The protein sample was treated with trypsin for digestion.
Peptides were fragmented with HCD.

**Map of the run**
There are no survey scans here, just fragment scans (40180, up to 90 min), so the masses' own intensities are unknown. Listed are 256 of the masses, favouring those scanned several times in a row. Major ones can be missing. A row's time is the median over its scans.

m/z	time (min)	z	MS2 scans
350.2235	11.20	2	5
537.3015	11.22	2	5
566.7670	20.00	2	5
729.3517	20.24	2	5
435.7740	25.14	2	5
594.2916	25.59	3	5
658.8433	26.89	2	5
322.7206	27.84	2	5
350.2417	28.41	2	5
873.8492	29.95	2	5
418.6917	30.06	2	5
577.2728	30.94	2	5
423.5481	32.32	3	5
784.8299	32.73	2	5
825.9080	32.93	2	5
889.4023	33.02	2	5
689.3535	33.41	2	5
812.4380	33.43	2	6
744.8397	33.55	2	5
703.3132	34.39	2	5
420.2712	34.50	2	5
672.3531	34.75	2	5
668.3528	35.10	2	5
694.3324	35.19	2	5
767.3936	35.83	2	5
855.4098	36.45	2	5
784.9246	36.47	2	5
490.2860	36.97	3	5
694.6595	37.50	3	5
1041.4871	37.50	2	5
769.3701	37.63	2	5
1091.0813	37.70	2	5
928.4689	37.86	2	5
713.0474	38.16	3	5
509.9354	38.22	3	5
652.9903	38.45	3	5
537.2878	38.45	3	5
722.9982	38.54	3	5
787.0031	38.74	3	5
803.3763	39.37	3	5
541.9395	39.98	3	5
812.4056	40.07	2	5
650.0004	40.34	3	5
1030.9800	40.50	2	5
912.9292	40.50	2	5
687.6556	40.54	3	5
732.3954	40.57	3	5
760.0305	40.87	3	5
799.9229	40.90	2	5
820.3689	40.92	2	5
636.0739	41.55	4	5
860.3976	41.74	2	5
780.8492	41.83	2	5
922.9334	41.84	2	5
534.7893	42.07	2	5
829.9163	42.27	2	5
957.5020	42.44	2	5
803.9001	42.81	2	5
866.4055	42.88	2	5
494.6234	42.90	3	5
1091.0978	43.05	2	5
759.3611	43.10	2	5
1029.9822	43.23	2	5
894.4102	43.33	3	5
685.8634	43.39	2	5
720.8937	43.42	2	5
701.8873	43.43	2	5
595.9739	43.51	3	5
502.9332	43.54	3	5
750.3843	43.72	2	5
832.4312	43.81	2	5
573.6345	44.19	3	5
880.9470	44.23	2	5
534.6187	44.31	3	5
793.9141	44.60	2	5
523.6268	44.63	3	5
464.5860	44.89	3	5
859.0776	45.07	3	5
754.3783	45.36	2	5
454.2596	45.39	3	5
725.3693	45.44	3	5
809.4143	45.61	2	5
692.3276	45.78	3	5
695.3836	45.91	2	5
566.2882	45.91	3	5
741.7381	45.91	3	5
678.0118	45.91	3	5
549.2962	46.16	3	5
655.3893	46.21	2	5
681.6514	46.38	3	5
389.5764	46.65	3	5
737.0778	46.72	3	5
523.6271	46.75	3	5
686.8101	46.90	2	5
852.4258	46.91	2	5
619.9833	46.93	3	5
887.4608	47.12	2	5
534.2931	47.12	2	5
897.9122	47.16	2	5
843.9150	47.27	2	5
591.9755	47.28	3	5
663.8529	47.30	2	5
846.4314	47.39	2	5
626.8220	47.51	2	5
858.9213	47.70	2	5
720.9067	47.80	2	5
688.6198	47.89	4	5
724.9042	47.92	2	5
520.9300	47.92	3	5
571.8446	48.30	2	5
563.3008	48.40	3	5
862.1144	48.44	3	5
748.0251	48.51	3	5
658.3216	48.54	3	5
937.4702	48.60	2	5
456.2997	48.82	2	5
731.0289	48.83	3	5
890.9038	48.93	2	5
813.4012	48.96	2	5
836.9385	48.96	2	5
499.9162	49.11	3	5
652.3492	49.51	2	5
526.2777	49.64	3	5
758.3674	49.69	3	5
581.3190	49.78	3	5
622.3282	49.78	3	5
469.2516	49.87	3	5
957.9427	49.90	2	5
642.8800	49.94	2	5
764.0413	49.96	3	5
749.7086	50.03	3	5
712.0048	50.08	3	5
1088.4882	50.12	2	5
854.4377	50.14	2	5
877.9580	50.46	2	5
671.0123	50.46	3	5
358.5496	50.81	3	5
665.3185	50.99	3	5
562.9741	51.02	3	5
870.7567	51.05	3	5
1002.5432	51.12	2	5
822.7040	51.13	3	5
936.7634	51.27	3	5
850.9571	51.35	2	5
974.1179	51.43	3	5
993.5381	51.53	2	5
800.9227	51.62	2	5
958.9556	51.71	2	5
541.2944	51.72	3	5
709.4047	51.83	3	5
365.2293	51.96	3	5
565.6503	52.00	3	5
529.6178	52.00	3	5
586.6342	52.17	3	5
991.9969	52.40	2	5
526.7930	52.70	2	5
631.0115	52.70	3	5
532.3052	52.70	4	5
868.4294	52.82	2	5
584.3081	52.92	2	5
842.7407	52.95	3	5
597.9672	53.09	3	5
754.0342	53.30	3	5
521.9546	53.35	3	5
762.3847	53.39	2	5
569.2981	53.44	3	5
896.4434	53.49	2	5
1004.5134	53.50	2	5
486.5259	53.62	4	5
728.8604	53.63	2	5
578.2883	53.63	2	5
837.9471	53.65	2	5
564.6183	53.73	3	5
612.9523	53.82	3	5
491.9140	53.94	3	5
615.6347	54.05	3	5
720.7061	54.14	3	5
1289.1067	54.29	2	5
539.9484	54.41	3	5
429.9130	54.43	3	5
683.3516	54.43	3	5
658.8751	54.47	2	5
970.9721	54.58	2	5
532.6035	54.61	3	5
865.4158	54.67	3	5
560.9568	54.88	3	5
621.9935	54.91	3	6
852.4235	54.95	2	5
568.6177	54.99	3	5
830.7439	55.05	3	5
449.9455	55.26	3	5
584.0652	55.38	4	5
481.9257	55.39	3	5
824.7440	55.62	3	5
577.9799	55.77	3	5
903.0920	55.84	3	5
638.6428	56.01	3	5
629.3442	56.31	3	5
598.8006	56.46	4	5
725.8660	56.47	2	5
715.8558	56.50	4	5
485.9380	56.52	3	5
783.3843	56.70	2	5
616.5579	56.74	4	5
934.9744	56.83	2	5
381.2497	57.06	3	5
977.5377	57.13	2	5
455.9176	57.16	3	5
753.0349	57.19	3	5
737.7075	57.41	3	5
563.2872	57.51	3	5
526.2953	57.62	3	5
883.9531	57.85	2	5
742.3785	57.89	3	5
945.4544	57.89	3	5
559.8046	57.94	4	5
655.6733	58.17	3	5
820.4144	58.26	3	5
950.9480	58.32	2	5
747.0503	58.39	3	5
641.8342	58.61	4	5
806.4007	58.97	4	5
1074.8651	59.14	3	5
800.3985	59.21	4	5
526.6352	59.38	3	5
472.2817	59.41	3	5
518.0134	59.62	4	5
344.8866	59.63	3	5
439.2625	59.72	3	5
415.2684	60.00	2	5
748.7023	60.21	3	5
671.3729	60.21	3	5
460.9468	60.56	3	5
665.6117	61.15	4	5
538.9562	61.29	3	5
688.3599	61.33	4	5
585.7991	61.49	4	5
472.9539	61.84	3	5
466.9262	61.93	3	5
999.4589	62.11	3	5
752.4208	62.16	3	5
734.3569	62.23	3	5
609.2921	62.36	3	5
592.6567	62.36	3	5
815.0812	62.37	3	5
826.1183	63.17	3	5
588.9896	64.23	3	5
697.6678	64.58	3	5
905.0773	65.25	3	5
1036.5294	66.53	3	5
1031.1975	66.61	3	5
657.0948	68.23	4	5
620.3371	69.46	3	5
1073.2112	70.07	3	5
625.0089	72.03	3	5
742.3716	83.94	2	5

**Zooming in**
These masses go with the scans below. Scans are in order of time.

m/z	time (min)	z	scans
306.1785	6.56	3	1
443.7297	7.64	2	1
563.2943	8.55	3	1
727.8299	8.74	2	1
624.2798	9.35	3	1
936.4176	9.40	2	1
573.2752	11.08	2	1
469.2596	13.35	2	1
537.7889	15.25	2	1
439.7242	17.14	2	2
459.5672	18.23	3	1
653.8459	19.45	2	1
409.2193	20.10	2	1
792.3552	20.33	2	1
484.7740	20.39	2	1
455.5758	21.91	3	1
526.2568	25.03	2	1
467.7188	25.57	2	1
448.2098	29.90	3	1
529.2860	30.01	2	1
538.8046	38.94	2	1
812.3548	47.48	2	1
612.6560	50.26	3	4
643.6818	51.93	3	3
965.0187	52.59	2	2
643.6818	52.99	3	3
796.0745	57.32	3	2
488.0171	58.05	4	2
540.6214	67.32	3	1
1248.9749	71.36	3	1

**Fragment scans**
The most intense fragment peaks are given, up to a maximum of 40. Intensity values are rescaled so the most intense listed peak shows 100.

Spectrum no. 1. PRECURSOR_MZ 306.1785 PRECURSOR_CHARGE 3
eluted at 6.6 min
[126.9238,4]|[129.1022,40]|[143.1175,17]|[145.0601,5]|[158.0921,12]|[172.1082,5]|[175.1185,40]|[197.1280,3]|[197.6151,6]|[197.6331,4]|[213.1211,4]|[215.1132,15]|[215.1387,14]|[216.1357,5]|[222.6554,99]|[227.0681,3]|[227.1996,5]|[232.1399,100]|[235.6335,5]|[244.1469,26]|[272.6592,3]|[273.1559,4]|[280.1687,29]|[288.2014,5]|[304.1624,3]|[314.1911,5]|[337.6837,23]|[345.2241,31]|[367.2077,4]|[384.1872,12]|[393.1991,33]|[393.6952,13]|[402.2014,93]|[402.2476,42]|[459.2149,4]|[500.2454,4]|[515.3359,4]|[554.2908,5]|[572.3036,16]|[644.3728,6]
Sequence: GSKELGIGR
Confidence: high, 99%
Assignments:
145.0601 → b_2
158.0921 → y_1-17
175.1185 → y_1
215.1132 → y_2-17
216.1357 → SK internal
232.1399 → y_2
273.1559 → b_3
345.2241 → y_3
384.1872 → b_4-18
402.2014 → b_4
402.2476 → y_4
515.3359 → y_5
554.2908 → b_6-18
572.3036 → b_6
644.3728 → y_6

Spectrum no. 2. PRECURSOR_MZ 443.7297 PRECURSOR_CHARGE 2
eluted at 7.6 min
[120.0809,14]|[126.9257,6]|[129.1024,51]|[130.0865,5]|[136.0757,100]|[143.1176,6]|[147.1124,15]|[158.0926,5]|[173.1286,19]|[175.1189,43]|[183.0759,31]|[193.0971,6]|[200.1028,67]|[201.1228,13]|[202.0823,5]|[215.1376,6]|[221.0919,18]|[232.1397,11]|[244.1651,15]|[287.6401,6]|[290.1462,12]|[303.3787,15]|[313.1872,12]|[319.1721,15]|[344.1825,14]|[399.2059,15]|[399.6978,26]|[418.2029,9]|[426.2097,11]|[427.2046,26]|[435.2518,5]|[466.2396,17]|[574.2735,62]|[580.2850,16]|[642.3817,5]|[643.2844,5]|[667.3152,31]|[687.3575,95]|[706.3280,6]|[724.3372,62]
Sequence: AQLFHDR
Confidence: high, 99%
Assignments:
120.0809 → F immonium
158.0926 → y_1-17
175.1189 → y_1
183.0759 → b_2-17
200.1028 → b_2
287.6401 → y_4(2+)
290.1462 → y_2
313.1872 → b_3
344.1825 → y_5(2+)
399.2059 → y_6-18(2+)
399.6978 → y_6-17(2+)
427.2046 → y_3
574.2735 → y_4
580.2850 → b_5-17
687.3575 → y_5

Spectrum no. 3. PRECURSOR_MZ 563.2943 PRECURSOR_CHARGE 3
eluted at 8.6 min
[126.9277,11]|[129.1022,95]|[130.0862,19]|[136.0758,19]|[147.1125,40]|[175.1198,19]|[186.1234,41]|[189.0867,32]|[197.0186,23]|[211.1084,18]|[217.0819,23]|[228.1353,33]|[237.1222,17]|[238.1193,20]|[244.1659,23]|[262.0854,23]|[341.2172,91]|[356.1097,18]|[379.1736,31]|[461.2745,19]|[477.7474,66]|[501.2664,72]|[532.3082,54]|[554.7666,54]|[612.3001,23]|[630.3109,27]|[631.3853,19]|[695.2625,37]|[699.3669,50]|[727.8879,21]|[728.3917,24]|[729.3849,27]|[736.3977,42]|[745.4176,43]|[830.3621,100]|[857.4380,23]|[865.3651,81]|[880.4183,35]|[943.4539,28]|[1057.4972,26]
Sequence: SEGEREAAINVAEGKK
Confidence: fairly high, 90%
Assignments:
129.1022 → y_1-18
130.0862 → y_1-17
147.1125 → y_1
189.0867 → a_2
217.0819 → b_2
461.2745 → y_4
532.3082 → y_5
631.3853 → y_6
699.3669 → y_13-17(2+)
727.8879 → y_14-17(2+)
728.3917 → y_7-17
736.3977 → y_14(2+)
745.4176 → y_7
830.3621 → b_8
943.4539 → b_9
1057.4972 → b_10

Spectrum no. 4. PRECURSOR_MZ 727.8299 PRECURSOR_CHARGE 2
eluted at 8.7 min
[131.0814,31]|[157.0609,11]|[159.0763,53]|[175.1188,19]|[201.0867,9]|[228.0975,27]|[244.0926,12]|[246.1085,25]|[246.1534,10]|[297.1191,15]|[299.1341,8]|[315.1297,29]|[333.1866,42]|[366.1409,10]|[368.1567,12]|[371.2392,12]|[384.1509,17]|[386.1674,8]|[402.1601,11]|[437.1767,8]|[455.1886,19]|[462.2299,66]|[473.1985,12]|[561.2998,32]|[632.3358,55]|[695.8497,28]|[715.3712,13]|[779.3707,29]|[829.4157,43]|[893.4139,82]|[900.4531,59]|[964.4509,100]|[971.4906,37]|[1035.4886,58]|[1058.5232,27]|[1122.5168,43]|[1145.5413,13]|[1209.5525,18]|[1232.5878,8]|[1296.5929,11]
Sequence: SASSSAANM(+15.99)AVESAR
Confidence: high, 99%
Assignments:
131.0814 → a_2
159.0763 → b_2
175.1188 → y_1
228.0975 → b_3-18
246.1085 → b_3
246.1534 → y_2
315.1297 → b_4-18
333.1866 → y_3
402.1601 → b_5-18
462.2299 → y_4
473.1985 → b_6-18
561.2998 → y_5
632.3358 → y_6
715.3712 → y_7-64
779.3707 → y_7
829.4157 → y_8-64
893.4139 → y_8
900.4531 → y_9-64
964.4509 → y_9
971.4906 → y_10-64
1035.4886 → y_10
1058.5232 → y_11-64
1122.5168 → y_11
1209.5525 → y_12
1232.5878 → y_13-64
1296.5929 → y_13

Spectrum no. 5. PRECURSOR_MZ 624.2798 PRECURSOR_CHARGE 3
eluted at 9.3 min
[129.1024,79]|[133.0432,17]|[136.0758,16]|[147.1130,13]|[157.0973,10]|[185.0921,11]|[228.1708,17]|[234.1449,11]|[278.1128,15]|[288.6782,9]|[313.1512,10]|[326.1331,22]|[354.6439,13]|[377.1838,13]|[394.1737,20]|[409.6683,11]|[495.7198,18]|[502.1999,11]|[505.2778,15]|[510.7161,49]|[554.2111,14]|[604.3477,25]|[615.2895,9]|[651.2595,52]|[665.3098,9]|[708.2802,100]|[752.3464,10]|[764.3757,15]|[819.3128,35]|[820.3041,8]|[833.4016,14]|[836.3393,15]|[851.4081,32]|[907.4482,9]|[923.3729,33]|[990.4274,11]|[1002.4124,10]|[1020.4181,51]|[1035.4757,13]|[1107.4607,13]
Sequence: VKGGYVC(+57.02)SPSQGPC(+57.02)C(+57.02)SK
Confidence: high, 99%
Assignments:
129.1024 → y_1-18
133.0432 → C(cam) immonium
136.0758 → Y immonium
147.1130 → y_1
157.0973 → SP-28 internal
185.0921 → SP internal
228.1708 → b_2
234.1449 → y_2
278.1128 → GGY internal
313.1512 → PSQ internal
326.1331 → y_5(2+)
354.6439 → y_6(2+)
377.1838 → GGYV internal
394.1737 → y_3
409.6683 → y_7-18(2+)
502.1999 → y_9-17(2+)
505.2778 → b_5
510.7161 → y_9(2+)
554.2111 → y_4
604.3477 → b_6
651.2595 → y_5
708.2802 → y_6
764.3757 → b_7
819.3128 → y_7-17
833.4016 → b_8-18
836.3393 → y_7
851.4081 → b_8
923.3729 → y_8
1002.4124 → y_9-18
1020.4181 → y_9
1107.4607 → y_10

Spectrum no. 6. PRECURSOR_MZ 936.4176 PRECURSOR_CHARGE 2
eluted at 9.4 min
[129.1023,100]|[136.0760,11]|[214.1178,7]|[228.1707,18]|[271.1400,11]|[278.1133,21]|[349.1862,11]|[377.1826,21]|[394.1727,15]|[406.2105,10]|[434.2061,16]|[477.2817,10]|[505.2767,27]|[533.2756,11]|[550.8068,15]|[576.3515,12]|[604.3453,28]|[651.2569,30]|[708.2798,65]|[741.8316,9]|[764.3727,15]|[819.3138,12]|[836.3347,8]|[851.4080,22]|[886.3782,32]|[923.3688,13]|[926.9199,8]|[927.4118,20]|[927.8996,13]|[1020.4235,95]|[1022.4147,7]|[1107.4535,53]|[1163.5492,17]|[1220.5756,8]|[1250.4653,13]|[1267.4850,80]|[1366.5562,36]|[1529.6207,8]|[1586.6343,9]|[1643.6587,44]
Sequence: VKGGYVC(+57.02)SPSQGPC(+57.02)C(+57.02)SK with an M+1 precursor
Confidence: high, 99%
Assignments:
129.1023 → y_1-18
136.0760 → Y immonium
228.1707 → b_2
278.1133 → GGY internal
377.1826 → GGYV internal
394.1727 → y_3
406.2105 → KGGY internal
477.2817 → a_5
505.2767 → b_5
576.3515 → a_6
604.3453 → b_6
651.2569 → y_5
708.2798 → y_6
764.3727 → b_7
819.3138 → y_7-17
836.3347 → y_7
851.4080 → b_8
886.3782 → y_16(2+)
923.3688 → y_8
1020.4235 → y_9
1107.4535 → y_10
1163.5492 → b_11
1220.5756 → b_12
1250.4653 → y_11-17
1267.4850 → y_11
1366.5562 → y_12
1529.6207 → y_13
1586.6343 → y_14
1643.6587 → y_15

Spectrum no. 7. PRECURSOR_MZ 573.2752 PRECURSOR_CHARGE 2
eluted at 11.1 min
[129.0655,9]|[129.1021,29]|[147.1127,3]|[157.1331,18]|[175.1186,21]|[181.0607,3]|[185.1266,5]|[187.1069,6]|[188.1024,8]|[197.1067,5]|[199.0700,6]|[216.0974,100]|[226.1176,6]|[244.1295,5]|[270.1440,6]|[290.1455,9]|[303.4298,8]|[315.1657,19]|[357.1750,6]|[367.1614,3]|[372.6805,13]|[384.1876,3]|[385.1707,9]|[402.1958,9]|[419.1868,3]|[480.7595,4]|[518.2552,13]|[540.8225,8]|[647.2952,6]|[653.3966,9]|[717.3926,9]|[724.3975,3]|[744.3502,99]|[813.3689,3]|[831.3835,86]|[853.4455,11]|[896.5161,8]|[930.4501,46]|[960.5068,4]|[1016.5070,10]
Sequence: TNVSPEVEDR
Confidence: high, 99%
Assignments:
175.1186 → y_1
187.1069 → VS internal
188.1024 → a_2
199.0700 → b_2-17
216.0974 → b_2
290.1455 → y_2
315.1657 → b_3
372.6805 → y_6(2+)
384.1876 → b_4-18
385.1707 → b_4-17
402.1958 → b_4
419.1868 → y_3
518.2552 → y_4
647.2952 → y_5
744.3502 → y_6
813.3689 → y_7-18
831.3835 → y_7
930.4501 → y_8

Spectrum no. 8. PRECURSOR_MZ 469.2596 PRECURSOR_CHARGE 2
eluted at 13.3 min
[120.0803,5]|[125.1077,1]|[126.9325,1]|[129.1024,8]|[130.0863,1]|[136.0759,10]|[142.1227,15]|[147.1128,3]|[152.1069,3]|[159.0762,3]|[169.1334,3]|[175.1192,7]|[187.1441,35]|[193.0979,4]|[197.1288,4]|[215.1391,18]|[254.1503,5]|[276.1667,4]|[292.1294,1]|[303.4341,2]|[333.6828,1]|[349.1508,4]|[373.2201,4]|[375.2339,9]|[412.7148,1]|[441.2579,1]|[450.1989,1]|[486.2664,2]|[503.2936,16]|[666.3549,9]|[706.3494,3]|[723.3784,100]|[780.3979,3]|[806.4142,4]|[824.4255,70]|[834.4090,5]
Sequence: ITGYQVTR
Confidence: high, 99%
Assignments:
136.0759 → Y immonium
159.0762 → TG internal
175.1192 → y_1
187.1441 → a_2
197.1288 → b_2-18
215.1391 → b_2
254.1503 → b_3-18
276.1667 → y_2
292.1294 → YQ internal
333.6828 → y_5(2+)
349.1508 → GYQ internal
375.2339 → y_3
412.7148 → y_7(2+)
450.1989 → TGYQ internal
486.2664 → y_4-17
503.2936 → y_4
666.3549 → y_5
706.3494 → y_6-17
723.3784 → y_6
806.4142 → y_7-18
824.4255 → y_7

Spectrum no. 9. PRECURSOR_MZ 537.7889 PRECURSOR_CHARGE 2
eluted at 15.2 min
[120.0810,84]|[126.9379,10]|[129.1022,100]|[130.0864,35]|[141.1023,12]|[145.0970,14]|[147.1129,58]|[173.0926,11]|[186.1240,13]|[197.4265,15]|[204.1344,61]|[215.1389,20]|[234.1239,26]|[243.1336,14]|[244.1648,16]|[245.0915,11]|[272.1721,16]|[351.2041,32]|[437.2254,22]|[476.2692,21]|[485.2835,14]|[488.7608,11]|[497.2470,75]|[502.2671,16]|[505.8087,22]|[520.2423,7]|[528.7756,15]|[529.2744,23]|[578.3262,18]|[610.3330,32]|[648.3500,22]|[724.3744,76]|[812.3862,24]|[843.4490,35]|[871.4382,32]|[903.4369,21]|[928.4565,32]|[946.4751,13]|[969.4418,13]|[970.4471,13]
Sequence: RAPGDLNFGK
Confidence: high, 99%
Assignments:
120.0810 → F immonium
129.1022 → y_1-18
130.0864 → y_1-17
147.1129 → y_1
186.1240 → y_2-18
204.1344 → y_2
351.2041 → y_3
497.2470 → b_5
528.7756 → parent-18(2+)
529.2744 → parent-17(2+)
578.3262 → y_5
610.3330 → b_6
724.3744 → b_7
843.4490 → a_8
871.4382 → b_8
928.4565 → b_9

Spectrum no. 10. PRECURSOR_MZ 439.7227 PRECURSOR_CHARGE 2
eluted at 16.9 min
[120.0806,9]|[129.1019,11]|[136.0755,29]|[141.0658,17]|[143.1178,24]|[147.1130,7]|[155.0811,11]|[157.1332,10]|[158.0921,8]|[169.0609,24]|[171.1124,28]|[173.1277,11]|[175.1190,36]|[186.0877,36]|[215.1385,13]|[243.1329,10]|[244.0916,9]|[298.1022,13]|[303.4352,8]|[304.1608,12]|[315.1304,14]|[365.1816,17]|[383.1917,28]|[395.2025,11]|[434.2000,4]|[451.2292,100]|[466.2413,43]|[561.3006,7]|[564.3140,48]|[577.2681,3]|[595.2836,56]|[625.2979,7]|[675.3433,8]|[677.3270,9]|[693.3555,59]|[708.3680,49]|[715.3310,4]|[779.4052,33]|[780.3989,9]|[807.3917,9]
Sequence: ANEIFER
Confidence: high, 98%
Assignments:
120.0806 → F immonium
158.0921 → a_2
169.0609 → b_2-17
175.1190 → y_1
186.0877 → b_2
215.1385 → EI-28 internal
243.1329 → EI internal
244.0916 → NE internal
298.1022 → b_3-17
304.1608 → y_2
315.1304 → b_3
395.2025 → y_6-18(2+)
434.2000 → y_3-17
451.2292 → y_3
564.3140 → y_4
675.3433 → y_5-18
693.3555 → y_5
807.3917 → y_6

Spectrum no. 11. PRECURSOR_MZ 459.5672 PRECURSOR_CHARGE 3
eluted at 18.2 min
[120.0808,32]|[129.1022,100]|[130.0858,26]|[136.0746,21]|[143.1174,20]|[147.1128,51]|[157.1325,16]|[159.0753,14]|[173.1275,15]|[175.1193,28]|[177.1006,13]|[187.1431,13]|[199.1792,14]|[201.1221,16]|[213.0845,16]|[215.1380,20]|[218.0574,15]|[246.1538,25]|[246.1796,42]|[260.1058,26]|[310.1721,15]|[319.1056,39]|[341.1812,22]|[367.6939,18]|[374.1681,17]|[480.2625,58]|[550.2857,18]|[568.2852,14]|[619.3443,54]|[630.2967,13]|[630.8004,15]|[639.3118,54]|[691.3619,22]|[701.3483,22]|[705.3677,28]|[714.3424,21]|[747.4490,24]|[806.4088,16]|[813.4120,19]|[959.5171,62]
Sequence: VC(+57.02)GTPDKPFEVK
Confidence: high, 99%
Assignments:
120.0808 → F immonium
129.1022 → y_1-18
130.0858 → y_1-17
147.1128 → y_1
159.0753 → GT internal
213.0845 → PD internal
218.0574 → C(+57.02)G internal
246.1796 → y_2
260.1058 → b_2
310.1721 → y_5(2+)
319.1056 → C(+57.02)GT internal
341.1812 → PDK internal
374.1681 → PFE internal
480.2625 → y_8(2+)
619.3443 → y_5
630.8004 → y_11-17(2+)
639.3118 → y_11(2+)
714.3424 → PDKPFE internal
959.5171 → y_8

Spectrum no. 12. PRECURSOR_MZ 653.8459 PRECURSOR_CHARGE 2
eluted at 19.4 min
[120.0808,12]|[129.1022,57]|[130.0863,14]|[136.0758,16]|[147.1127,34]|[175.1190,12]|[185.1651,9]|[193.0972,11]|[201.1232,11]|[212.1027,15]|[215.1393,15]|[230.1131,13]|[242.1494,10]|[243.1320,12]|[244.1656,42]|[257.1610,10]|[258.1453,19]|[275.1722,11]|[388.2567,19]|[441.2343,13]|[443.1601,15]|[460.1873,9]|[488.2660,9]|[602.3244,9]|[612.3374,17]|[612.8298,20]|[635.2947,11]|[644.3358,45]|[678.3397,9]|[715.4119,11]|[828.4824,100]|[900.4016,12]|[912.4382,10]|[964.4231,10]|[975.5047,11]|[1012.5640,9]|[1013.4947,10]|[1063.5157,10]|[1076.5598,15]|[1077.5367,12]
Sequence: QTTM(+15.99)PTEIIQK with an M+1 precursor
Confidence: medium, 80%
Competing matches: anything else (very low, 20%)
Assignments:
129.1022 → y_1-18
130.0863 → y_1-17
147.1127 → y_1
212.1027 → b_2-18
215.1393 → EI-28 internal
230.1131 → b_2
242.1494 → IQ internal
243.1320 → EI internal
257.1610 → y_2-18
258.1453 → y_2-17
275.1722 → y_2
388.2567 → y_3
441.2343 → PTEI internal
460.1873 → b_4-18
488.2660 → y_8(2+)
644.3358 → parent-18(2+)
828.4824 → y_7
900.4016 → b_8-18
975.5047 → y_8
1012.5640 → y_9-64
1013.4947 → b_9-18
1076.5598 → y_9

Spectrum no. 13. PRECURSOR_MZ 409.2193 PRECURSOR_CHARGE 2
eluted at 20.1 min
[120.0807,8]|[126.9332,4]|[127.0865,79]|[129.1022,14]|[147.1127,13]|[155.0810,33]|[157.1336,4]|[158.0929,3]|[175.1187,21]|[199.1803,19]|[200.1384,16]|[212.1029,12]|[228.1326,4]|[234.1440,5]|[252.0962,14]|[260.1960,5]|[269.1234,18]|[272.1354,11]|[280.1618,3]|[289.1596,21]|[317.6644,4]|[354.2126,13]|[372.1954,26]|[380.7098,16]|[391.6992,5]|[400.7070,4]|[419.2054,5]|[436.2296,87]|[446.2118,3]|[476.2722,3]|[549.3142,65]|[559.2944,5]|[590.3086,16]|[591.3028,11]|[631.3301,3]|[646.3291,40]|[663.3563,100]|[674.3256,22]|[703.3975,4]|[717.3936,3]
Sequence: GPNLFNR
Confidence: high, 99%
Assignments:
120.0807 → F immonium
127.0865 → a_2
155.0810 → b_2
158.0929 → y_1-17
175.1187 → y_1
200.1384 → NL-28 internal
212.1029 → PN internal
228.1326 → NL internal
252.0962 → b_3-17
269.1234 → b_3
272.1354 → y_2-17
289.1596 → y_2
372.1954 → y_6-17(2+)
380.7098 → y_6(2+)
400.7070 → parent-17(2+)
419.2054 → y_3-17
436.2296 → y_3
549.3142 → y_4
646.3291 → y_5-17
663.3563 → y_5

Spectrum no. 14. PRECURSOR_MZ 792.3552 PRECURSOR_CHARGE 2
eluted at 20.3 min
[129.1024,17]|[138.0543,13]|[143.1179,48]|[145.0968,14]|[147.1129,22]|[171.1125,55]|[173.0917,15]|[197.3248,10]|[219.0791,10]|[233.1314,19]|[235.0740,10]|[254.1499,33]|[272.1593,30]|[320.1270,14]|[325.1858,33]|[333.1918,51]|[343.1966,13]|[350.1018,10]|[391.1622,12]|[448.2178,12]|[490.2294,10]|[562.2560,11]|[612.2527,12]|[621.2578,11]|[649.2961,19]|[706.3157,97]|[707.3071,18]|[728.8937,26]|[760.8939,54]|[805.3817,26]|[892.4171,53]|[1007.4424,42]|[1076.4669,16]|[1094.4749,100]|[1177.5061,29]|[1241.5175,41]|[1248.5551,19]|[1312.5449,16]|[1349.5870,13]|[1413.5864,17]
Sequence: AVTAM(+15.99)SDSVGSNDWK
Confidence: high, 99%
Assignments:
129.1024 → y_1-18
143.1179 → a_2
145.0968 → TA-28 internal
147.1129 → y_1
171.1125 → b_2
173.0917 → TA internal
219.0791 → AM(+15.99) internal
235.0740 → M(+15.99)S internal
254.1499 → b_3-18
272.1593 → b_3
320.1270 → TAM(+15.99) internal
325.1858 → b_4-18
333.1918 → y_2
343.1966 → b_4
350.1018 → M(+15.99)SD internal
448.2178 → y_3
490.2294 → b_5
562.2560 → y_4
612.2527 → y_11-18(2+)
621.2578 → y_11(2+)
649.2961 → y_5
706.3157 → y_6
707.3071 → y_13(2+)
805.3817 → y_7
892.4171 → y_8
1007.4424 → y_9
1076.4669 → y_10-18
1094.4749 → y_10
1177.5061 → y_11-64
1241.5175 → y_11
1248.5551 → y_12-64
1312.5449 → y_12
1349.5870 → y_13-64
1413.5864 → y_13

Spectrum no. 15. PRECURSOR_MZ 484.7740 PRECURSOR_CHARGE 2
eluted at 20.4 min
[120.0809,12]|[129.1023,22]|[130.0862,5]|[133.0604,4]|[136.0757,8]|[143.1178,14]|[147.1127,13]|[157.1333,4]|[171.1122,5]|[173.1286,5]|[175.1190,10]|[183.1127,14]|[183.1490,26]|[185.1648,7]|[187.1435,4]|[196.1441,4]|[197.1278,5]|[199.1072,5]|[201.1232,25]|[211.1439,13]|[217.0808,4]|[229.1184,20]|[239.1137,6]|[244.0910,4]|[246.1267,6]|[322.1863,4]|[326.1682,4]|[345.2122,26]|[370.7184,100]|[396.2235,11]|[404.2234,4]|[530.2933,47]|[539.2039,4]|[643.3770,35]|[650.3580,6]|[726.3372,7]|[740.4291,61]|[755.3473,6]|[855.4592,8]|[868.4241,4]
Sequence: IDPLGQPTK
Confidence: high, 99%
Assignments:
129.1023 → y_1-18
130.0862 → y_1-17
143.1178 → LG-28 internal
147.1127 → y_1
171.1122 → LG internal
183.1490 → PL-28 internal
199.1072 → PT internal
201.1232 → a_2
211.1439 → PL internal
229.1184 → b_2
326.1682 → b_3
345.2122 → y_3
370.7184 → y_7(2+)
396.2235 → PLGQ internal
530.2933 → y_5
643.3770 → y_6
740.4291 → y_7
855.4592 → y_8

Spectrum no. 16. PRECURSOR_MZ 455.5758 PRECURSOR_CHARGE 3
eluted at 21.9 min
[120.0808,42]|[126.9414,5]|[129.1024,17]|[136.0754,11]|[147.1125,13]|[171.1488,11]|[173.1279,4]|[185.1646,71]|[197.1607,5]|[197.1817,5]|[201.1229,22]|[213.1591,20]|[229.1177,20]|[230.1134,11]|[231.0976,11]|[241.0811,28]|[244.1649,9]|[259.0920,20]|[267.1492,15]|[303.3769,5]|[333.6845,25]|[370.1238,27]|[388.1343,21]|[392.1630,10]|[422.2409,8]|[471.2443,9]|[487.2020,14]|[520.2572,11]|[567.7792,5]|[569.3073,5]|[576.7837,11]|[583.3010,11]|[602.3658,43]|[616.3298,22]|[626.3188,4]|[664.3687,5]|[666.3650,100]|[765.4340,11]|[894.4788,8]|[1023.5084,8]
Sequence: IVEEEVPFM(+15.99)KK
Confidence: high, 99%
Assignments:
120.0808 → F immonium
129.1024 → y_1-18
147.1125 → y_1
185.1646 → a_2
201.1229 → VE-28 internal
213.1591 → b_2
229.1177 → VE internal
231.0976 → EE-28 internal
241.0811 → EE-18 internal
259.0920 → EE internal
333.6845 → y_5(2+)
370.1238 → EEE-18 internal
388.1343 → EEE internal
392.1630 → PFM(+15.99) internal
422.2409 → y_3
471.2443 → b_4
487.2020 → VEEE internal
520.2572 → PFM(+15.99)K internal
567.7792 → y_9-18(2+)
569.3073 → y_4
576.7837 → y_9(2+)
602.3658 → y_5-64
626.3188 → y_10(2+)
666.3650 → y_5
765.4340 → y_6
894.4788 → y_7
1023.5084 → y_8

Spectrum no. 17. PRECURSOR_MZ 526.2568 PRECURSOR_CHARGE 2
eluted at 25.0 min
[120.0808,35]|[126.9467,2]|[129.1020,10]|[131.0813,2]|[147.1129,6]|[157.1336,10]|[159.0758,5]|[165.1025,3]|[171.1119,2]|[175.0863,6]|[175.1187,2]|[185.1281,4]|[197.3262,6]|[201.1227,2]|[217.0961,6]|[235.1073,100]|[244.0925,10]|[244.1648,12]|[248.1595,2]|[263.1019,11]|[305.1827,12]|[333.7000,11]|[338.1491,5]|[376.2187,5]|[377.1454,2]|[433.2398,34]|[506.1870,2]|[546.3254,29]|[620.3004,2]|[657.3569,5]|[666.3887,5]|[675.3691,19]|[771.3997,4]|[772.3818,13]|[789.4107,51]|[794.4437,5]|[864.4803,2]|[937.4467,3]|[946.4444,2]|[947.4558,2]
Sequence: DFNELGAGTK
Confidence: high, 99%
Assignments:
120.0808 → F immonium
129.1020 → y_1-18
131.0813 → GT-28 internal
147.1129 → y_1
159.0758 → GT internal
171.1119 → LG internal
235.1073 → a_2
244.0925 → NE internal
248.1595 → y_2
263.1019 → b_2
305.1827 → y_3
376.2187 → y_4
377.1454 → b_3
433.2398 → y_5
506.1870 → b_4
546.3254 → y_6
657.3569 → y_7-18
675.3691 → y_7
771.3997 → y_8-18
772.3818 → y_8-17
789.4107 → y_8

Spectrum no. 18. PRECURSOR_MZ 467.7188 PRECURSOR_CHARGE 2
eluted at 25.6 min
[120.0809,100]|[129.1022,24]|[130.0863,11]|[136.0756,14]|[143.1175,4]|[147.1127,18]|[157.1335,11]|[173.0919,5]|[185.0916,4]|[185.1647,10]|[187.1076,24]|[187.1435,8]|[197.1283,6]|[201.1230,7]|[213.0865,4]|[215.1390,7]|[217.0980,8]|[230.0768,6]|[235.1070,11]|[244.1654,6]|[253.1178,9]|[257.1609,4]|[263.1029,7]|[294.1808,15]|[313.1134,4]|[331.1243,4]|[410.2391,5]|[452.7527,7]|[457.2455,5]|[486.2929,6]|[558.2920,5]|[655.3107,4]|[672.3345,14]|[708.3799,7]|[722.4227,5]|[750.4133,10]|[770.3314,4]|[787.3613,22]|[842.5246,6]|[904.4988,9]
Sequence: FDNTYFK
Confidence: high, 99%
Assignments:
120.0809 → F immonium
129.1022 → y_1-18
130.0863 → y_1-17
136.0756 → Y immonium
147.1127 → y_1
230.0768 → DN internal
235.1070 → a_2
263.1029 → b_2
294.1808 → y_2
313.1134 → DNT-18 internal
331.1243 → DNT internal
457.2455 → y_3
558.2920 → y_4
655.3107 → y_5-17
672.3345 → y_5
770.3314 → y_6-17
787.3613 → y_6

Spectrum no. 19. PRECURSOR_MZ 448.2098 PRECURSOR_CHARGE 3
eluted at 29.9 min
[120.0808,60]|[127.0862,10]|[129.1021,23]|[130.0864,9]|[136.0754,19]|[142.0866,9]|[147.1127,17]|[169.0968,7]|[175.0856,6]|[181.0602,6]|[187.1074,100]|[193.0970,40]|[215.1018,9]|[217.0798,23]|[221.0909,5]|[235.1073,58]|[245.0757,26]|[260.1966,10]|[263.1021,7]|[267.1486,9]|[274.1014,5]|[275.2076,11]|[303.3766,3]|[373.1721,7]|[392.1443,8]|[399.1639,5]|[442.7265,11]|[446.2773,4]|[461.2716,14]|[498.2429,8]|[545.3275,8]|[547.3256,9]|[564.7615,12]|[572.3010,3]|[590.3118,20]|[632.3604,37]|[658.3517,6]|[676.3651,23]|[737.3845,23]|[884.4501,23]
Sequence: DVDEFFEGEKK
Confidence: high, 99%
Assignments:
120.0808 → F immonium
129.1021 → y_1-18
130.0864 → y_1-17
147.1127 → y_1
187.1074 → a_2
215.1018 → b_2
217.0798 → DE-28 internal
245.0757 → DE internal
275.2076 → y_2
392.1443 → DEF internal
442.7265 → y_7(2+)
461.2716 → y_4
498.2429 → y_8-18(2+)
564.7615 → y_9(2+)
572.3010 → y_5-18
590.3118 → y_5
737.3845 → y_6
884.4501 → y_7

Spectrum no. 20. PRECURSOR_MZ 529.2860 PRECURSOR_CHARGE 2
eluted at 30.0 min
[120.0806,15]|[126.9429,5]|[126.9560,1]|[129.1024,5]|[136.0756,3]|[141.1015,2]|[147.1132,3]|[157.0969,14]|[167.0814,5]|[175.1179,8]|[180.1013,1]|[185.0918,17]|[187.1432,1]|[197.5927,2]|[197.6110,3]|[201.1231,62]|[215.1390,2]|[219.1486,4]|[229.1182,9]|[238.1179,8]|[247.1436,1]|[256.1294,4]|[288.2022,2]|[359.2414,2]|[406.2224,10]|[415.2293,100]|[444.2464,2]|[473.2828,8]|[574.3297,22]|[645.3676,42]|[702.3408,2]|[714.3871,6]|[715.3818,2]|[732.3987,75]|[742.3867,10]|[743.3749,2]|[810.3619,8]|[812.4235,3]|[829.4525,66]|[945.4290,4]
Sequence: DLPSATNALR
Confidence: high, 99%
Assignments:
157.0969 → PS-28 internal
167.0814 → PS-18 internal
175.1179 → y_1
185.0918 → PS internal
201.1231 → a_2
229.1182 → b_2
238.1179 → PSA-18 internal
256.1294 → PSA internal
288.2022 → y_2
359.2414 → y_3
406.2224 → y_8-18(2+)
415.2293 → y_8(2+)
473.2828 → y_4
574.3297 → y_5
645.3676 → y_6
714.3871 → y_7-18
732.3987 → y_7
812.4235 → y_8-17
829.4525 → y_8

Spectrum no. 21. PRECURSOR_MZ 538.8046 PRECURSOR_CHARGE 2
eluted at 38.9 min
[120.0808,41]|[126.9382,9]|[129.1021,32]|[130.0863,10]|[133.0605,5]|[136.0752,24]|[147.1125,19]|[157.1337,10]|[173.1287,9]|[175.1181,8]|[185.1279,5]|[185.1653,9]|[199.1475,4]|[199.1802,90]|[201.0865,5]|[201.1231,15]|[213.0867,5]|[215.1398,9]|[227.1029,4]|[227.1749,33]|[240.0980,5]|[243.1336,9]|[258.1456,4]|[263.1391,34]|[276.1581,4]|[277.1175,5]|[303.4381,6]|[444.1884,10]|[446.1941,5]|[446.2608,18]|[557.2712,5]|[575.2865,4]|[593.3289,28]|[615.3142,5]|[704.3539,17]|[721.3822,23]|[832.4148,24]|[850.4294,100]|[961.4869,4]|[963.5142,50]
Sequence: ILEQFGLEK
Confidence: high, 99%
Assignments:
120.0808 → F immonium
129.1021 → y_1-18
130.0863 → y_1-17
147.1125 → y_1
199.1802 → a_2
215.1398 → LE-28 internal
227.1749 → b_2
243.1336 → LE internal
258.1456 → y_2-18
276.1581 → y_2
446.2608 → y_4
593.3289 → y_5
704.3539 → y_6-17
721.3822 → y_6
832.4148 → y_7-18
850.4294 → y_7
963.5142 → y_8

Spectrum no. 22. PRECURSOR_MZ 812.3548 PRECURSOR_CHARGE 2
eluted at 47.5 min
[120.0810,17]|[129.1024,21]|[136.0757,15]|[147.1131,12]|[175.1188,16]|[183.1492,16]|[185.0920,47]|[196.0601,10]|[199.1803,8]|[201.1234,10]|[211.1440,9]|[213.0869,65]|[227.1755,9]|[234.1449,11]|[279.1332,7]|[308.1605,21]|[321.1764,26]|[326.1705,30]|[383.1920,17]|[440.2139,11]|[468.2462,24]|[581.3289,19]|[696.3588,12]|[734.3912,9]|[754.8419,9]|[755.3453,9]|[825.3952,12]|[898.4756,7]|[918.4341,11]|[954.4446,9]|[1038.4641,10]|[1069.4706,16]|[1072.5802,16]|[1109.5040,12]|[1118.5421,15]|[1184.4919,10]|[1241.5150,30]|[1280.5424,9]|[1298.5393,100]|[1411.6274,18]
Sequence: DPLGGDDEEDLFSSK
Confidence: high, 99%
Assignments:
120.0810 → F immonium
129.1024 → y_1-18
147.1131 → y_1
183.1492 → PL-28 internal
185.0920 → a_2
211.1440 → PL internal
213.0869 → b_2
234.1449 → y_2
308.1605 → b_3-18
321.1764 → y_3
326.1705 → b_3
383.1920 → b_4
440.2139 → b_5
468.2462 → y_4
581.3289 → y_5
696.3588 → y_6
754.8419 → y_14(2+)
755.3453 → y_14(2+) iso1
825.3952 → y_7
954.4446 → y_8
1069.4706 → y_9
1184.4919 → y_10
1241.5150 → y_11
1298.5393 → y_12
1411.6274 → y_13

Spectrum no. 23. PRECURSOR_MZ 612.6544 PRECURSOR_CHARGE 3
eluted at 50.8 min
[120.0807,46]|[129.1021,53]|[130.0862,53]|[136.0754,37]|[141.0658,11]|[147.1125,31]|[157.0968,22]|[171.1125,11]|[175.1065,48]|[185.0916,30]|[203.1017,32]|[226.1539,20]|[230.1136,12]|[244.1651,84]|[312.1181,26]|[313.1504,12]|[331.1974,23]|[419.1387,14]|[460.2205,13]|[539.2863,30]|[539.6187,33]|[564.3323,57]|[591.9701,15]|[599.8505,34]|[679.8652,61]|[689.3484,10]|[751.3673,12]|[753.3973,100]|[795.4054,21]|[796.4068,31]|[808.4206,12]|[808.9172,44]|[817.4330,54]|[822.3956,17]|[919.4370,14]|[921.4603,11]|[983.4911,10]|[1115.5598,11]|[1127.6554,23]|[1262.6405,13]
Sequence: TTQFC(+57.02)APGRPIIYSPK
Confidence: high, 99%
Assignments:
120.0807 → F immonium
129.1021 → y_1-18
130.0862 → y_1-17
136.0754 → Y immonium
147.1125 → y_1
157.0968 → y_3-18(2+)
175.1065 → a_2
185.0916 → b_2-18
203.1017 → b_2
226.1539 → y_2-18
230.1136 → TQ internal
244.1651 → y_2
313.1504 → b_3-18
331.1974 → y_3
460.2205 → b_4-18
564.3323 → y_10(2+)
599.8505 → y_11(2+)
679.8652 → y_12(2+)
753.3973 → y_13(2+)
808.4206 → y_14-18(2+)
808.9172 → y_14-17(2+)
817.4330 → y_14(2+)
1127.6554 → y_10

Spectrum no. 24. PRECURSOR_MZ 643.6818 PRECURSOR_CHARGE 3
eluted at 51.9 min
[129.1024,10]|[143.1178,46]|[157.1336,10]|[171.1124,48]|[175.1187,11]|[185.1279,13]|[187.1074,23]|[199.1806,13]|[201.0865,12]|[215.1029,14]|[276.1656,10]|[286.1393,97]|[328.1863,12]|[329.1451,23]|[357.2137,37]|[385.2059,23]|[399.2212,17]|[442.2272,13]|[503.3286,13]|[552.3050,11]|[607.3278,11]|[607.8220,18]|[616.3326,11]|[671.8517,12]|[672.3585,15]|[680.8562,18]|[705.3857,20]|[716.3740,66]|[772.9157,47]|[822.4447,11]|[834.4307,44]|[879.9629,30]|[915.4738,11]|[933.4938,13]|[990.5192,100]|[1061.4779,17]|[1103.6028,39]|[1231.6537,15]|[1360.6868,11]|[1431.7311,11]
Sequence: VADVIAEQLGVESDKVTR
Confidence: high, 99%
Assignments:
143.1178 → a_2
157.1336 → IA-28 internal
171.1124 → b_2
175.1187 → y_1
185.1279 → IA internal
187.1074 → DV-28 internal
201.0865 → AE internal
215.1029 → DV internal
276.1656 → y_2
286.1393 → b_3
328.1863 → DVI internal
329.1451 → AEQ internal
357.2137 → a_4
385.2059 → b_4
399.2212 → ADVI internal
442.2272 → IAEQ internal
503.3286 → y_4
552.3050 → y_10(2+)
607.3278 → y_11-18(2+)
607.8220 → y_11-17(2+)
616.3326 → y_11(2+)
671.8517 → y_12-18(2+)
672.3585 → y_12-18(2+) iso1
680.8562 → y_12(2+)
705.3857 → y_6
716.3740 → y_13(2+)
772.9157 → y_14(2+)
822.4447 → y_15(2+)
834.4307 → y_7
879.9629 → y_16(2+)
915.4738 → y_17(2+)
933.4938 → y_8
990.5192 → y_9
1103.6028 → y_10
1231.6537 → y_11
1431.7311 → y_13

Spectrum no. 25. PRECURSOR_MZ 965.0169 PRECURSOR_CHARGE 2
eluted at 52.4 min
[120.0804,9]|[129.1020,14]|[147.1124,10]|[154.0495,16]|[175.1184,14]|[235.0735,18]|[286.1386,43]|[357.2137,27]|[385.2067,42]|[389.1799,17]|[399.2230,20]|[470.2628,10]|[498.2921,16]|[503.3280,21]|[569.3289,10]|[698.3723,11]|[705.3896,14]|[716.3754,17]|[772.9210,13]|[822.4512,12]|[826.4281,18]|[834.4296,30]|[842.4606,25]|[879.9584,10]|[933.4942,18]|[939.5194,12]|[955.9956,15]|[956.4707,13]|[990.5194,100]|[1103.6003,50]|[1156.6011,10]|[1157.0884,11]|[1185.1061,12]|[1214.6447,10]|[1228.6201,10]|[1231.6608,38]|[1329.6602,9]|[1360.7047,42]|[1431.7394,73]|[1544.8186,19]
Same neutral mass as scan 24, in a different charge state and at about the same time. Recurring here: scan 24's y_9, y_10, y_11, y_13, y_13(2+), y_14(2+), y_15(2+) and y_16(2+).
Sequence: VADVIAEQLGVESDKVTR
Confidence: high, 99%
Assignments:
175.1184 → y_1
286.1386 → b_3
357.2137 → a_4
385.2067 → b_4
399.2230 → ADVI internal
498.2921 → b_5
503.3280 → y_4
569.3289 → b_6
698.3723 → b_7
705.3896 → y_6
716.3754 → y_13(2+)
772.9210 → y_14(2+)
822.4512 → y_15(2+)
826.4281 → b_8
834.4296 → y_7
879.9584 → y_16(2+)
933.4942 → y_8
939.5194 → b_9
990.5194 → y_9
1103.6003 → y_10
1214.6447 → y_11-17
1231.6608 → y_11
1360.7047 → y_12
1431.7394 → y_13
1544.8186 → y_14

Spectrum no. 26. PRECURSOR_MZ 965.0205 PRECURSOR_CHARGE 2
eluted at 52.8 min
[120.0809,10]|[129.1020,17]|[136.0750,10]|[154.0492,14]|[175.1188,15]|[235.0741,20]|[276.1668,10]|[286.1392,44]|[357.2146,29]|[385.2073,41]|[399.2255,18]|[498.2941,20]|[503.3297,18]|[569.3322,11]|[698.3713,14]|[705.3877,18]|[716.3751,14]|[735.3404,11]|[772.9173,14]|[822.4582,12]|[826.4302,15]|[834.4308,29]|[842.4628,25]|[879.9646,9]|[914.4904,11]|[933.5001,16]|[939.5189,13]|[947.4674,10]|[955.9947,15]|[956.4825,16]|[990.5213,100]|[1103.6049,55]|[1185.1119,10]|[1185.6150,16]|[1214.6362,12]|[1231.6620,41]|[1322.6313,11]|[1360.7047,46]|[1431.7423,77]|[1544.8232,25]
Same neutral mass as scan 24, at another charge. Recurring here: that scan's y_9, y_10, y_11, y_13, y_13(2+), y_14(2+), y_15(2+) and y_16(2+).
Sequence: VADVIAEQLGVESDKVTR
Confidence: high, 99%
Assignments:
175.1188 → y_1
276.1668 → y_2
286.1392 → b_3
357.2146 → a_4
385.2073 → b_4
399.2255 → ADVI internal
498.2941 → b_5
503.3297 → y_4
569.3322 → b_6
698.3713 → b_7
705.3877 → y_6
716.3751 → y_13(2+)
772.9173 → y_14(2+)
822.4582 → y_15(2+)
826.4302 → b_8
834.4308 → y_7
879.9646 → y_16(2+)
933.5001 → y_8
939.5189 → b_9
990.5213 → y_9
1103.6049 → y_10
1214.6362 → y_11-17
1231.6620 → y_11
1360.7047 → y_12
1431.7423 → y_13
1544.8232 → y_14

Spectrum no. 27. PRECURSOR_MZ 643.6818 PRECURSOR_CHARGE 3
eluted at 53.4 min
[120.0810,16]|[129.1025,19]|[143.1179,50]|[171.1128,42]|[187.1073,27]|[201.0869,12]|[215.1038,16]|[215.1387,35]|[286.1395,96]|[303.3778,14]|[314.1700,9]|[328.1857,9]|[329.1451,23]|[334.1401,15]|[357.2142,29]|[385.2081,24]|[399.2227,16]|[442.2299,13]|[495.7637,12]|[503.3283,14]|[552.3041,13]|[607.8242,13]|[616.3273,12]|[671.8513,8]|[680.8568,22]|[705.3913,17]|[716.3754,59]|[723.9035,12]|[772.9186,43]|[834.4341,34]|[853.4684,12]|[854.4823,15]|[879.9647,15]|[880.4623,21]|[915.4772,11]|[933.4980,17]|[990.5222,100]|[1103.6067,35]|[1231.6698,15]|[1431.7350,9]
The same precursor as scan 24. The peaks in common include scan 24's y_10(2+), y_11, y_12(2+), y_13, y_13(2+), y_14(2+), y_16(2+) and y_17(2+).
Sequence: VADVIAEQLGVESDKVTR
Confidence: high, 99%
Assignments:
143.1179 → a_2
171.1128 → b_2
187.1073 → DV-28 internal
201.0869 → AE internal
215.1038 → DV internal
286.1395 → b_3
314.1700 → IAE internal
328.1857 → DVI internal
329.1451 → AEQ internal
357.2142 → a_4
385.2081 → b_4
399.2227 → ADVI internal
442.2299 → IAEQ internal
495.7637 → y_9(2+)
503.3283 → y_4
552.3041 → y_10(2+)
607.8242 → y_11-17(2+)
671.8513 → y_12-18(2+)
680.8568 → y_12(2+)
705.3913 → y_6
716.3754 → y_13(2+)
772.9186 → y_14(2+)
834.4341 → y_7
879.9647 → y_16(2+)
880.4623 → y_16(2+) iso1
915.4772 → y_17(2+)
933.4980 → y_8
990.5222 → y_9
1103.6067 → y_10
1231.6698 → y_11
1431.7350 → y_13

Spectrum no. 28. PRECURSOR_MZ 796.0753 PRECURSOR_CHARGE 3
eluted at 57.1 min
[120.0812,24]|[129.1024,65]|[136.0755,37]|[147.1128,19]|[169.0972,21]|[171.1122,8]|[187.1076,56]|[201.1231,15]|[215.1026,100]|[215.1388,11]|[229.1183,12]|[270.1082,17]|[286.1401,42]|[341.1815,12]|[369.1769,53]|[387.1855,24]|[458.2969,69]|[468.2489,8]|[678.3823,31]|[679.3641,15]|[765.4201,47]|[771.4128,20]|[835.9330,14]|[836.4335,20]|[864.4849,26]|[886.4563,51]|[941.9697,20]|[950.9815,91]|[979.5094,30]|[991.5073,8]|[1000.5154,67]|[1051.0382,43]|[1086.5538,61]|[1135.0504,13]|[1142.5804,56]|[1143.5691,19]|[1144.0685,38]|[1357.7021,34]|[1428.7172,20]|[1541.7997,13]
Sequence: VDATVETELASKYDVSGYPTLK
Confidence: high, 99%
Assignments:
129.1024 → y_1-18
136.0755 → Y immonium
147.1128 → y_1
187.1076 → a_2
201.1231 → TV internal
215.1026 → b_2
215.1388 → TL internal
229.1183 → VE internal
286.1401 → b_3
369.1769 → b_4-18
387.1855 → b_4
458.2969 → y_4
468.2489 → b_5-18
678.3823 → y_6
765.4201 → y_7
771.4128 → y_14(2+)
835.9330 → y_15(2+)
836.4335 → y_15(2+) iso1
864.4849 → y_8
886.4563 → y_16(2+)
941.9697 → y_17-18(2+)
950.9815 → y_17(2+)
979.5094 → y_9
991.5073 → y_18-18(2+)
1000.5154 → y_18(2+)
1051.0382 → y_19(2+)
1086.5538 → y_20(2+)
1142.5804 → y_10
1144.0685 → y_21(2+)
1357.7021 → y_12

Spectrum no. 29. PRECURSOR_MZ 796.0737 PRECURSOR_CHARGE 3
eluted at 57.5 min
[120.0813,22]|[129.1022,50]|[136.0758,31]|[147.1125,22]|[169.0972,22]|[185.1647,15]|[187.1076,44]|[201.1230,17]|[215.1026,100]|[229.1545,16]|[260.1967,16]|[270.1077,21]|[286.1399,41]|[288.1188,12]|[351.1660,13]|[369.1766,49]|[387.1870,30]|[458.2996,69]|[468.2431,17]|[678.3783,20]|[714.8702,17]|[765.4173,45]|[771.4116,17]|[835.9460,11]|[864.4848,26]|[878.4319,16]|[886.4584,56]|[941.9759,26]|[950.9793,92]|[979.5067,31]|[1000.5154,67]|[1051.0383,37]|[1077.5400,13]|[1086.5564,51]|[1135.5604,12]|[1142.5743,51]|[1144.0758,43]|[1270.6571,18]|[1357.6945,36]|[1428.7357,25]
The same precursor as scan 28 and at about the same time. Shared peaks include that scan's y_12, y_14(2+), y_16(2+), y_17(2+), y_18(2+), y_19(2+), y_20(2+) and y_21(2+).
Sequence: VDATVETELASKYDVSGYPTLK
Confidence: high, 99%
Assignments:
129.1022 → y_1-18
136.0758 → Y immonium
147.1125 → y_1
187.1076 → a_2
201.1230 → TV internal
215.1026 → b_2
260.1967 → y_2
270.1077 → DAT-18 internal
286.1399 → b_3
288.1188 → DAT internal
369.1766 → b_4-18
387.1870 → b_4
458.2996 → y_4
468.2431 → b_5-18
678.3783 → y_6
714.8702 → y_13(2+)
765.4173 → y_7
771.4116 → y_14(2+)
864.4848 → y_8
886.4584 → y_16(2+)
941.9759 → y_17-18(2+)
950.9793 → y_17(2+)
979.5067 → y_9
1000.5154 → y_18(2+)
1051.0383 → y_19(2+)
1077.5400 → y_20-18(2+)
1086.5564 → y_20(2+)
1135.5604 → y_21-17(2+)
1142.5743 → y_10
1144.0758 → y_21(2+)
1270.6571 → y_11
1357.6945 → y_12
1428.7357 → y_13

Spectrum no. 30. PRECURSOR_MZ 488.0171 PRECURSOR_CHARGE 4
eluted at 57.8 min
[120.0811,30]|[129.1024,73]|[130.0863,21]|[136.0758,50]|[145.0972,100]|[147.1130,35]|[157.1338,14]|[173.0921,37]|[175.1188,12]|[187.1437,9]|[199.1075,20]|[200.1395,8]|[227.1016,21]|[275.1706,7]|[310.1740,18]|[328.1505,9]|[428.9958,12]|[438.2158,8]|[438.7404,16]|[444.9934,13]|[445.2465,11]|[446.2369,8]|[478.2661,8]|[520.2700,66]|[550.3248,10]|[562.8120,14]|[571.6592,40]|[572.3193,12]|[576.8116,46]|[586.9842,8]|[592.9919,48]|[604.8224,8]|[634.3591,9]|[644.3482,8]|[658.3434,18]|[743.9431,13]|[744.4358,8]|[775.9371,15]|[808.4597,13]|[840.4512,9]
Sequence: TAPETLKAIDKM(+15.99)IVMGSK
Confidence: medium, 75%
Competing matches: TAPETLKAIDKM(+31.99)IVMGAK (very low, 5%); TAPETLKAIDKMIVM(+31.99)GAK (very low, 5%)
Assignments, taking the likeliest candidate:
129.1024 → y_1-18
130.0863 → y_1-17
145.0972 → a_2
147.1130 → y_1
173.0921 → b_2
328.1505 → PET internal
444.9934 → y_16(4+)
445.2465 → y_16(4+) iso1
592.9919 → y_16(3+)
604.8224 → y_11(2+)
634.3591 → y_6
658.3434 → b_12(2+)
775.9371 → y_14(2+)
808.4597 → y_15-64(2+)
840.4512 → y_15(2+)

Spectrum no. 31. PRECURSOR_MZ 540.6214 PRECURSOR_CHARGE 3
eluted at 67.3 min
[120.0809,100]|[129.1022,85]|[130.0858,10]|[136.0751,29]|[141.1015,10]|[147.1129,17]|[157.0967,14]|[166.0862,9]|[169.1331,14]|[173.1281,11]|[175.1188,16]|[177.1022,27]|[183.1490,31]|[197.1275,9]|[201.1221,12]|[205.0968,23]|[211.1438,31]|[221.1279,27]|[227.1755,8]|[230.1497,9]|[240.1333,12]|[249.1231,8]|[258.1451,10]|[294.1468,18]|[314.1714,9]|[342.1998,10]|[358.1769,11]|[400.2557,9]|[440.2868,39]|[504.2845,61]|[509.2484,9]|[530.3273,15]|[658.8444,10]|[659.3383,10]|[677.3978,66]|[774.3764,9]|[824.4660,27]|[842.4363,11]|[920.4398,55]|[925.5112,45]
Sequence: FGGLHFFNPVPLM(+15.99)K
Confidence: fairly high, 90%
Assignments:
120.0809 → F immonium
129.1022 → y_1-18
130.0858 → y_1-17
147.1129 → y_1
177.1022 → a_2
205.0968 → b_2
230.1497 → y_2-64
294.1468 → y_2
358.1769 → PLM(+15.99) internal
440.2868 → y_4-64
504.2845 → y_4
509.2484 → b_9(2+)
659.3383 → b_6
920.4398 → b_8
Likely interfering peptide: GVTFFELIR (2+, m/z 541.31): b_2 157.0967, y_1 175.1188, b_3 258.1451, y_4 530.3273, y_5 677.3978, y_6 824.4660, y_7 925.5112

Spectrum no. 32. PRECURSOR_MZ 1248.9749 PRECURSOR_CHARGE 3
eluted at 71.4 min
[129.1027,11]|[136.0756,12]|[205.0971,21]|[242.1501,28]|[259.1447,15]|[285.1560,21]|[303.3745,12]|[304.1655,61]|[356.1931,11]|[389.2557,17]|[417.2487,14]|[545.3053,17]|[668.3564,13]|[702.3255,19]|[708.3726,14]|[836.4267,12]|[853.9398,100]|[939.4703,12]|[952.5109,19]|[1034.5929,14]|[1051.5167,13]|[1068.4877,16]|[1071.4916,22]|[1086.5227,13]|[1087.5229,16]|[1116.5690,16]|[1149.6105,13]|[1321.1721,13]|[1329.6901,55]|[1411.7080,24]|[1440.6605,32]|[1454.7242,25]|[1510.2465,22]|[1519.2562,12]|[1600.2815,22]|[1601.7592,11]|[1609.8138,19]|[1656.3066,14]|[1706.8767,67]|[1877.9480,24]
Sequence: FGVIQYQSYPETVIQLGNPPFTDDKQLQATFAK with an M+1 precursor
Confidence: fairly high, 90%
Assignments:
129.1027 → y_1-18
136.0756 → Y immonium
205.0971 → b_2
242.1501 → IQ internal
285.1560 → LGN internal
304.1655 → b_3
389.2557 → a_4
417.2487 → b_4
545.3053 → b_5
668.3564 → PETVIQ internal
708.3726 → b_6
836.4267 → b_7
853.9398 → y_15(2+)
939.4703 → y_17(2+)
1034.5929 → y_9
1051.5167 → y_19-17(2+)
1086.5227 → b_9
1087.5229 → b_9 iso1
1116.5690 → y_20(2+)
1149.6105 → y_10
1321.1721 → y_24-17(2+)
1329.6901 → y_24(2+)
1454.7242 → y_26(2+)
1510.2465 → y_27-17(2+)
1600.2815 → y_28(2+)
1609.8138 → y_14
1706.8767 → y_15
1877.9480 → y_17

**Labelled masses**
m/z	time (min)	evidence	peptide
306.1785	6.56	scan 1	GSKELGIGR
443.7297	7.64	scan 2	AQLFHDR
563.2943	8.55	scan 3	SEGEREAAINVAEGKK
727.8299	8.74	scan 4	SASSSAANM(+15.99)AVESAR
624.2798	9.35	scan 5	VKGGYVC(+57.02)SPSQGPC(+57.02)C(+57.02)SK
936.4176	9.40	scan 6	VKGGYVC(+57.02)SPSQGPC(+57.02)C(+57.02)SK with an M+1 precursor
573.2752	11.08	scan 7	TNVSPEVEDR
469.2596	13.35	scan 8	ITGYQVTR
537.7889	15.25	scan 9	RAPGDLNFGK
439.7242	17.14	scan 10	ANEIFER
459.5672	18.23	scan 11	VC(+57.02)GTPDKPFEVK
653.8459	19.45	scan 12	QTTM(+15.99)PTEIIQK with an M+1 precursor (uncertain)
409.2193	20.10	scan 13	GPNLFNR
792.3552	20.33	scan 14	AVTAM(+15.99)SDSVGSNDWK
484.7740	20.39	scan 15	IDPLGQPTK
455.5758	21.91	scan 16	IVEEEVPFM(+15.99)KK
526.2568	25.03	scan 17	DFNELGAGTK
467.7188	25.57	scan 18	FDNTYFK
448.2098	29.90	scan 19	DVDEFFEGEKK
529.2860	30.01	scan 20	DLPSATNALR
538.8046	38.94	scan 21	ILEQFGLEK
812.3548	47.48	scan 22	DPLGGDDEEDLFSSK
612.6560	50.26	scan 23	TTQFC(+57.02)APGRPIIYSPK
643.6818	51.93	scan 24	VADVIAEQLGVESDKVTR
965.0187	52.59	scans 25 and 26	VADVIAEQLGVESDKVTR
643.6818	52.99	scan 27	VADVIAEQLGVESDKVTR
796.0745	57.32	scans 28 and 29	VDATVETELASKYDVSGYPTLK
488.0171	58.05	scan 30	TAPETLKAIDKM(+15.99)IVMGSK (uncertain)
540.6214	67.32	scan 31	FGGLHFFNPVPLM(+15.99)K
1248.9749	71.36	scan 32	FGVIQYQSYPETVIQLGNPPFTDDKQLQATFAK with an M+1 precursor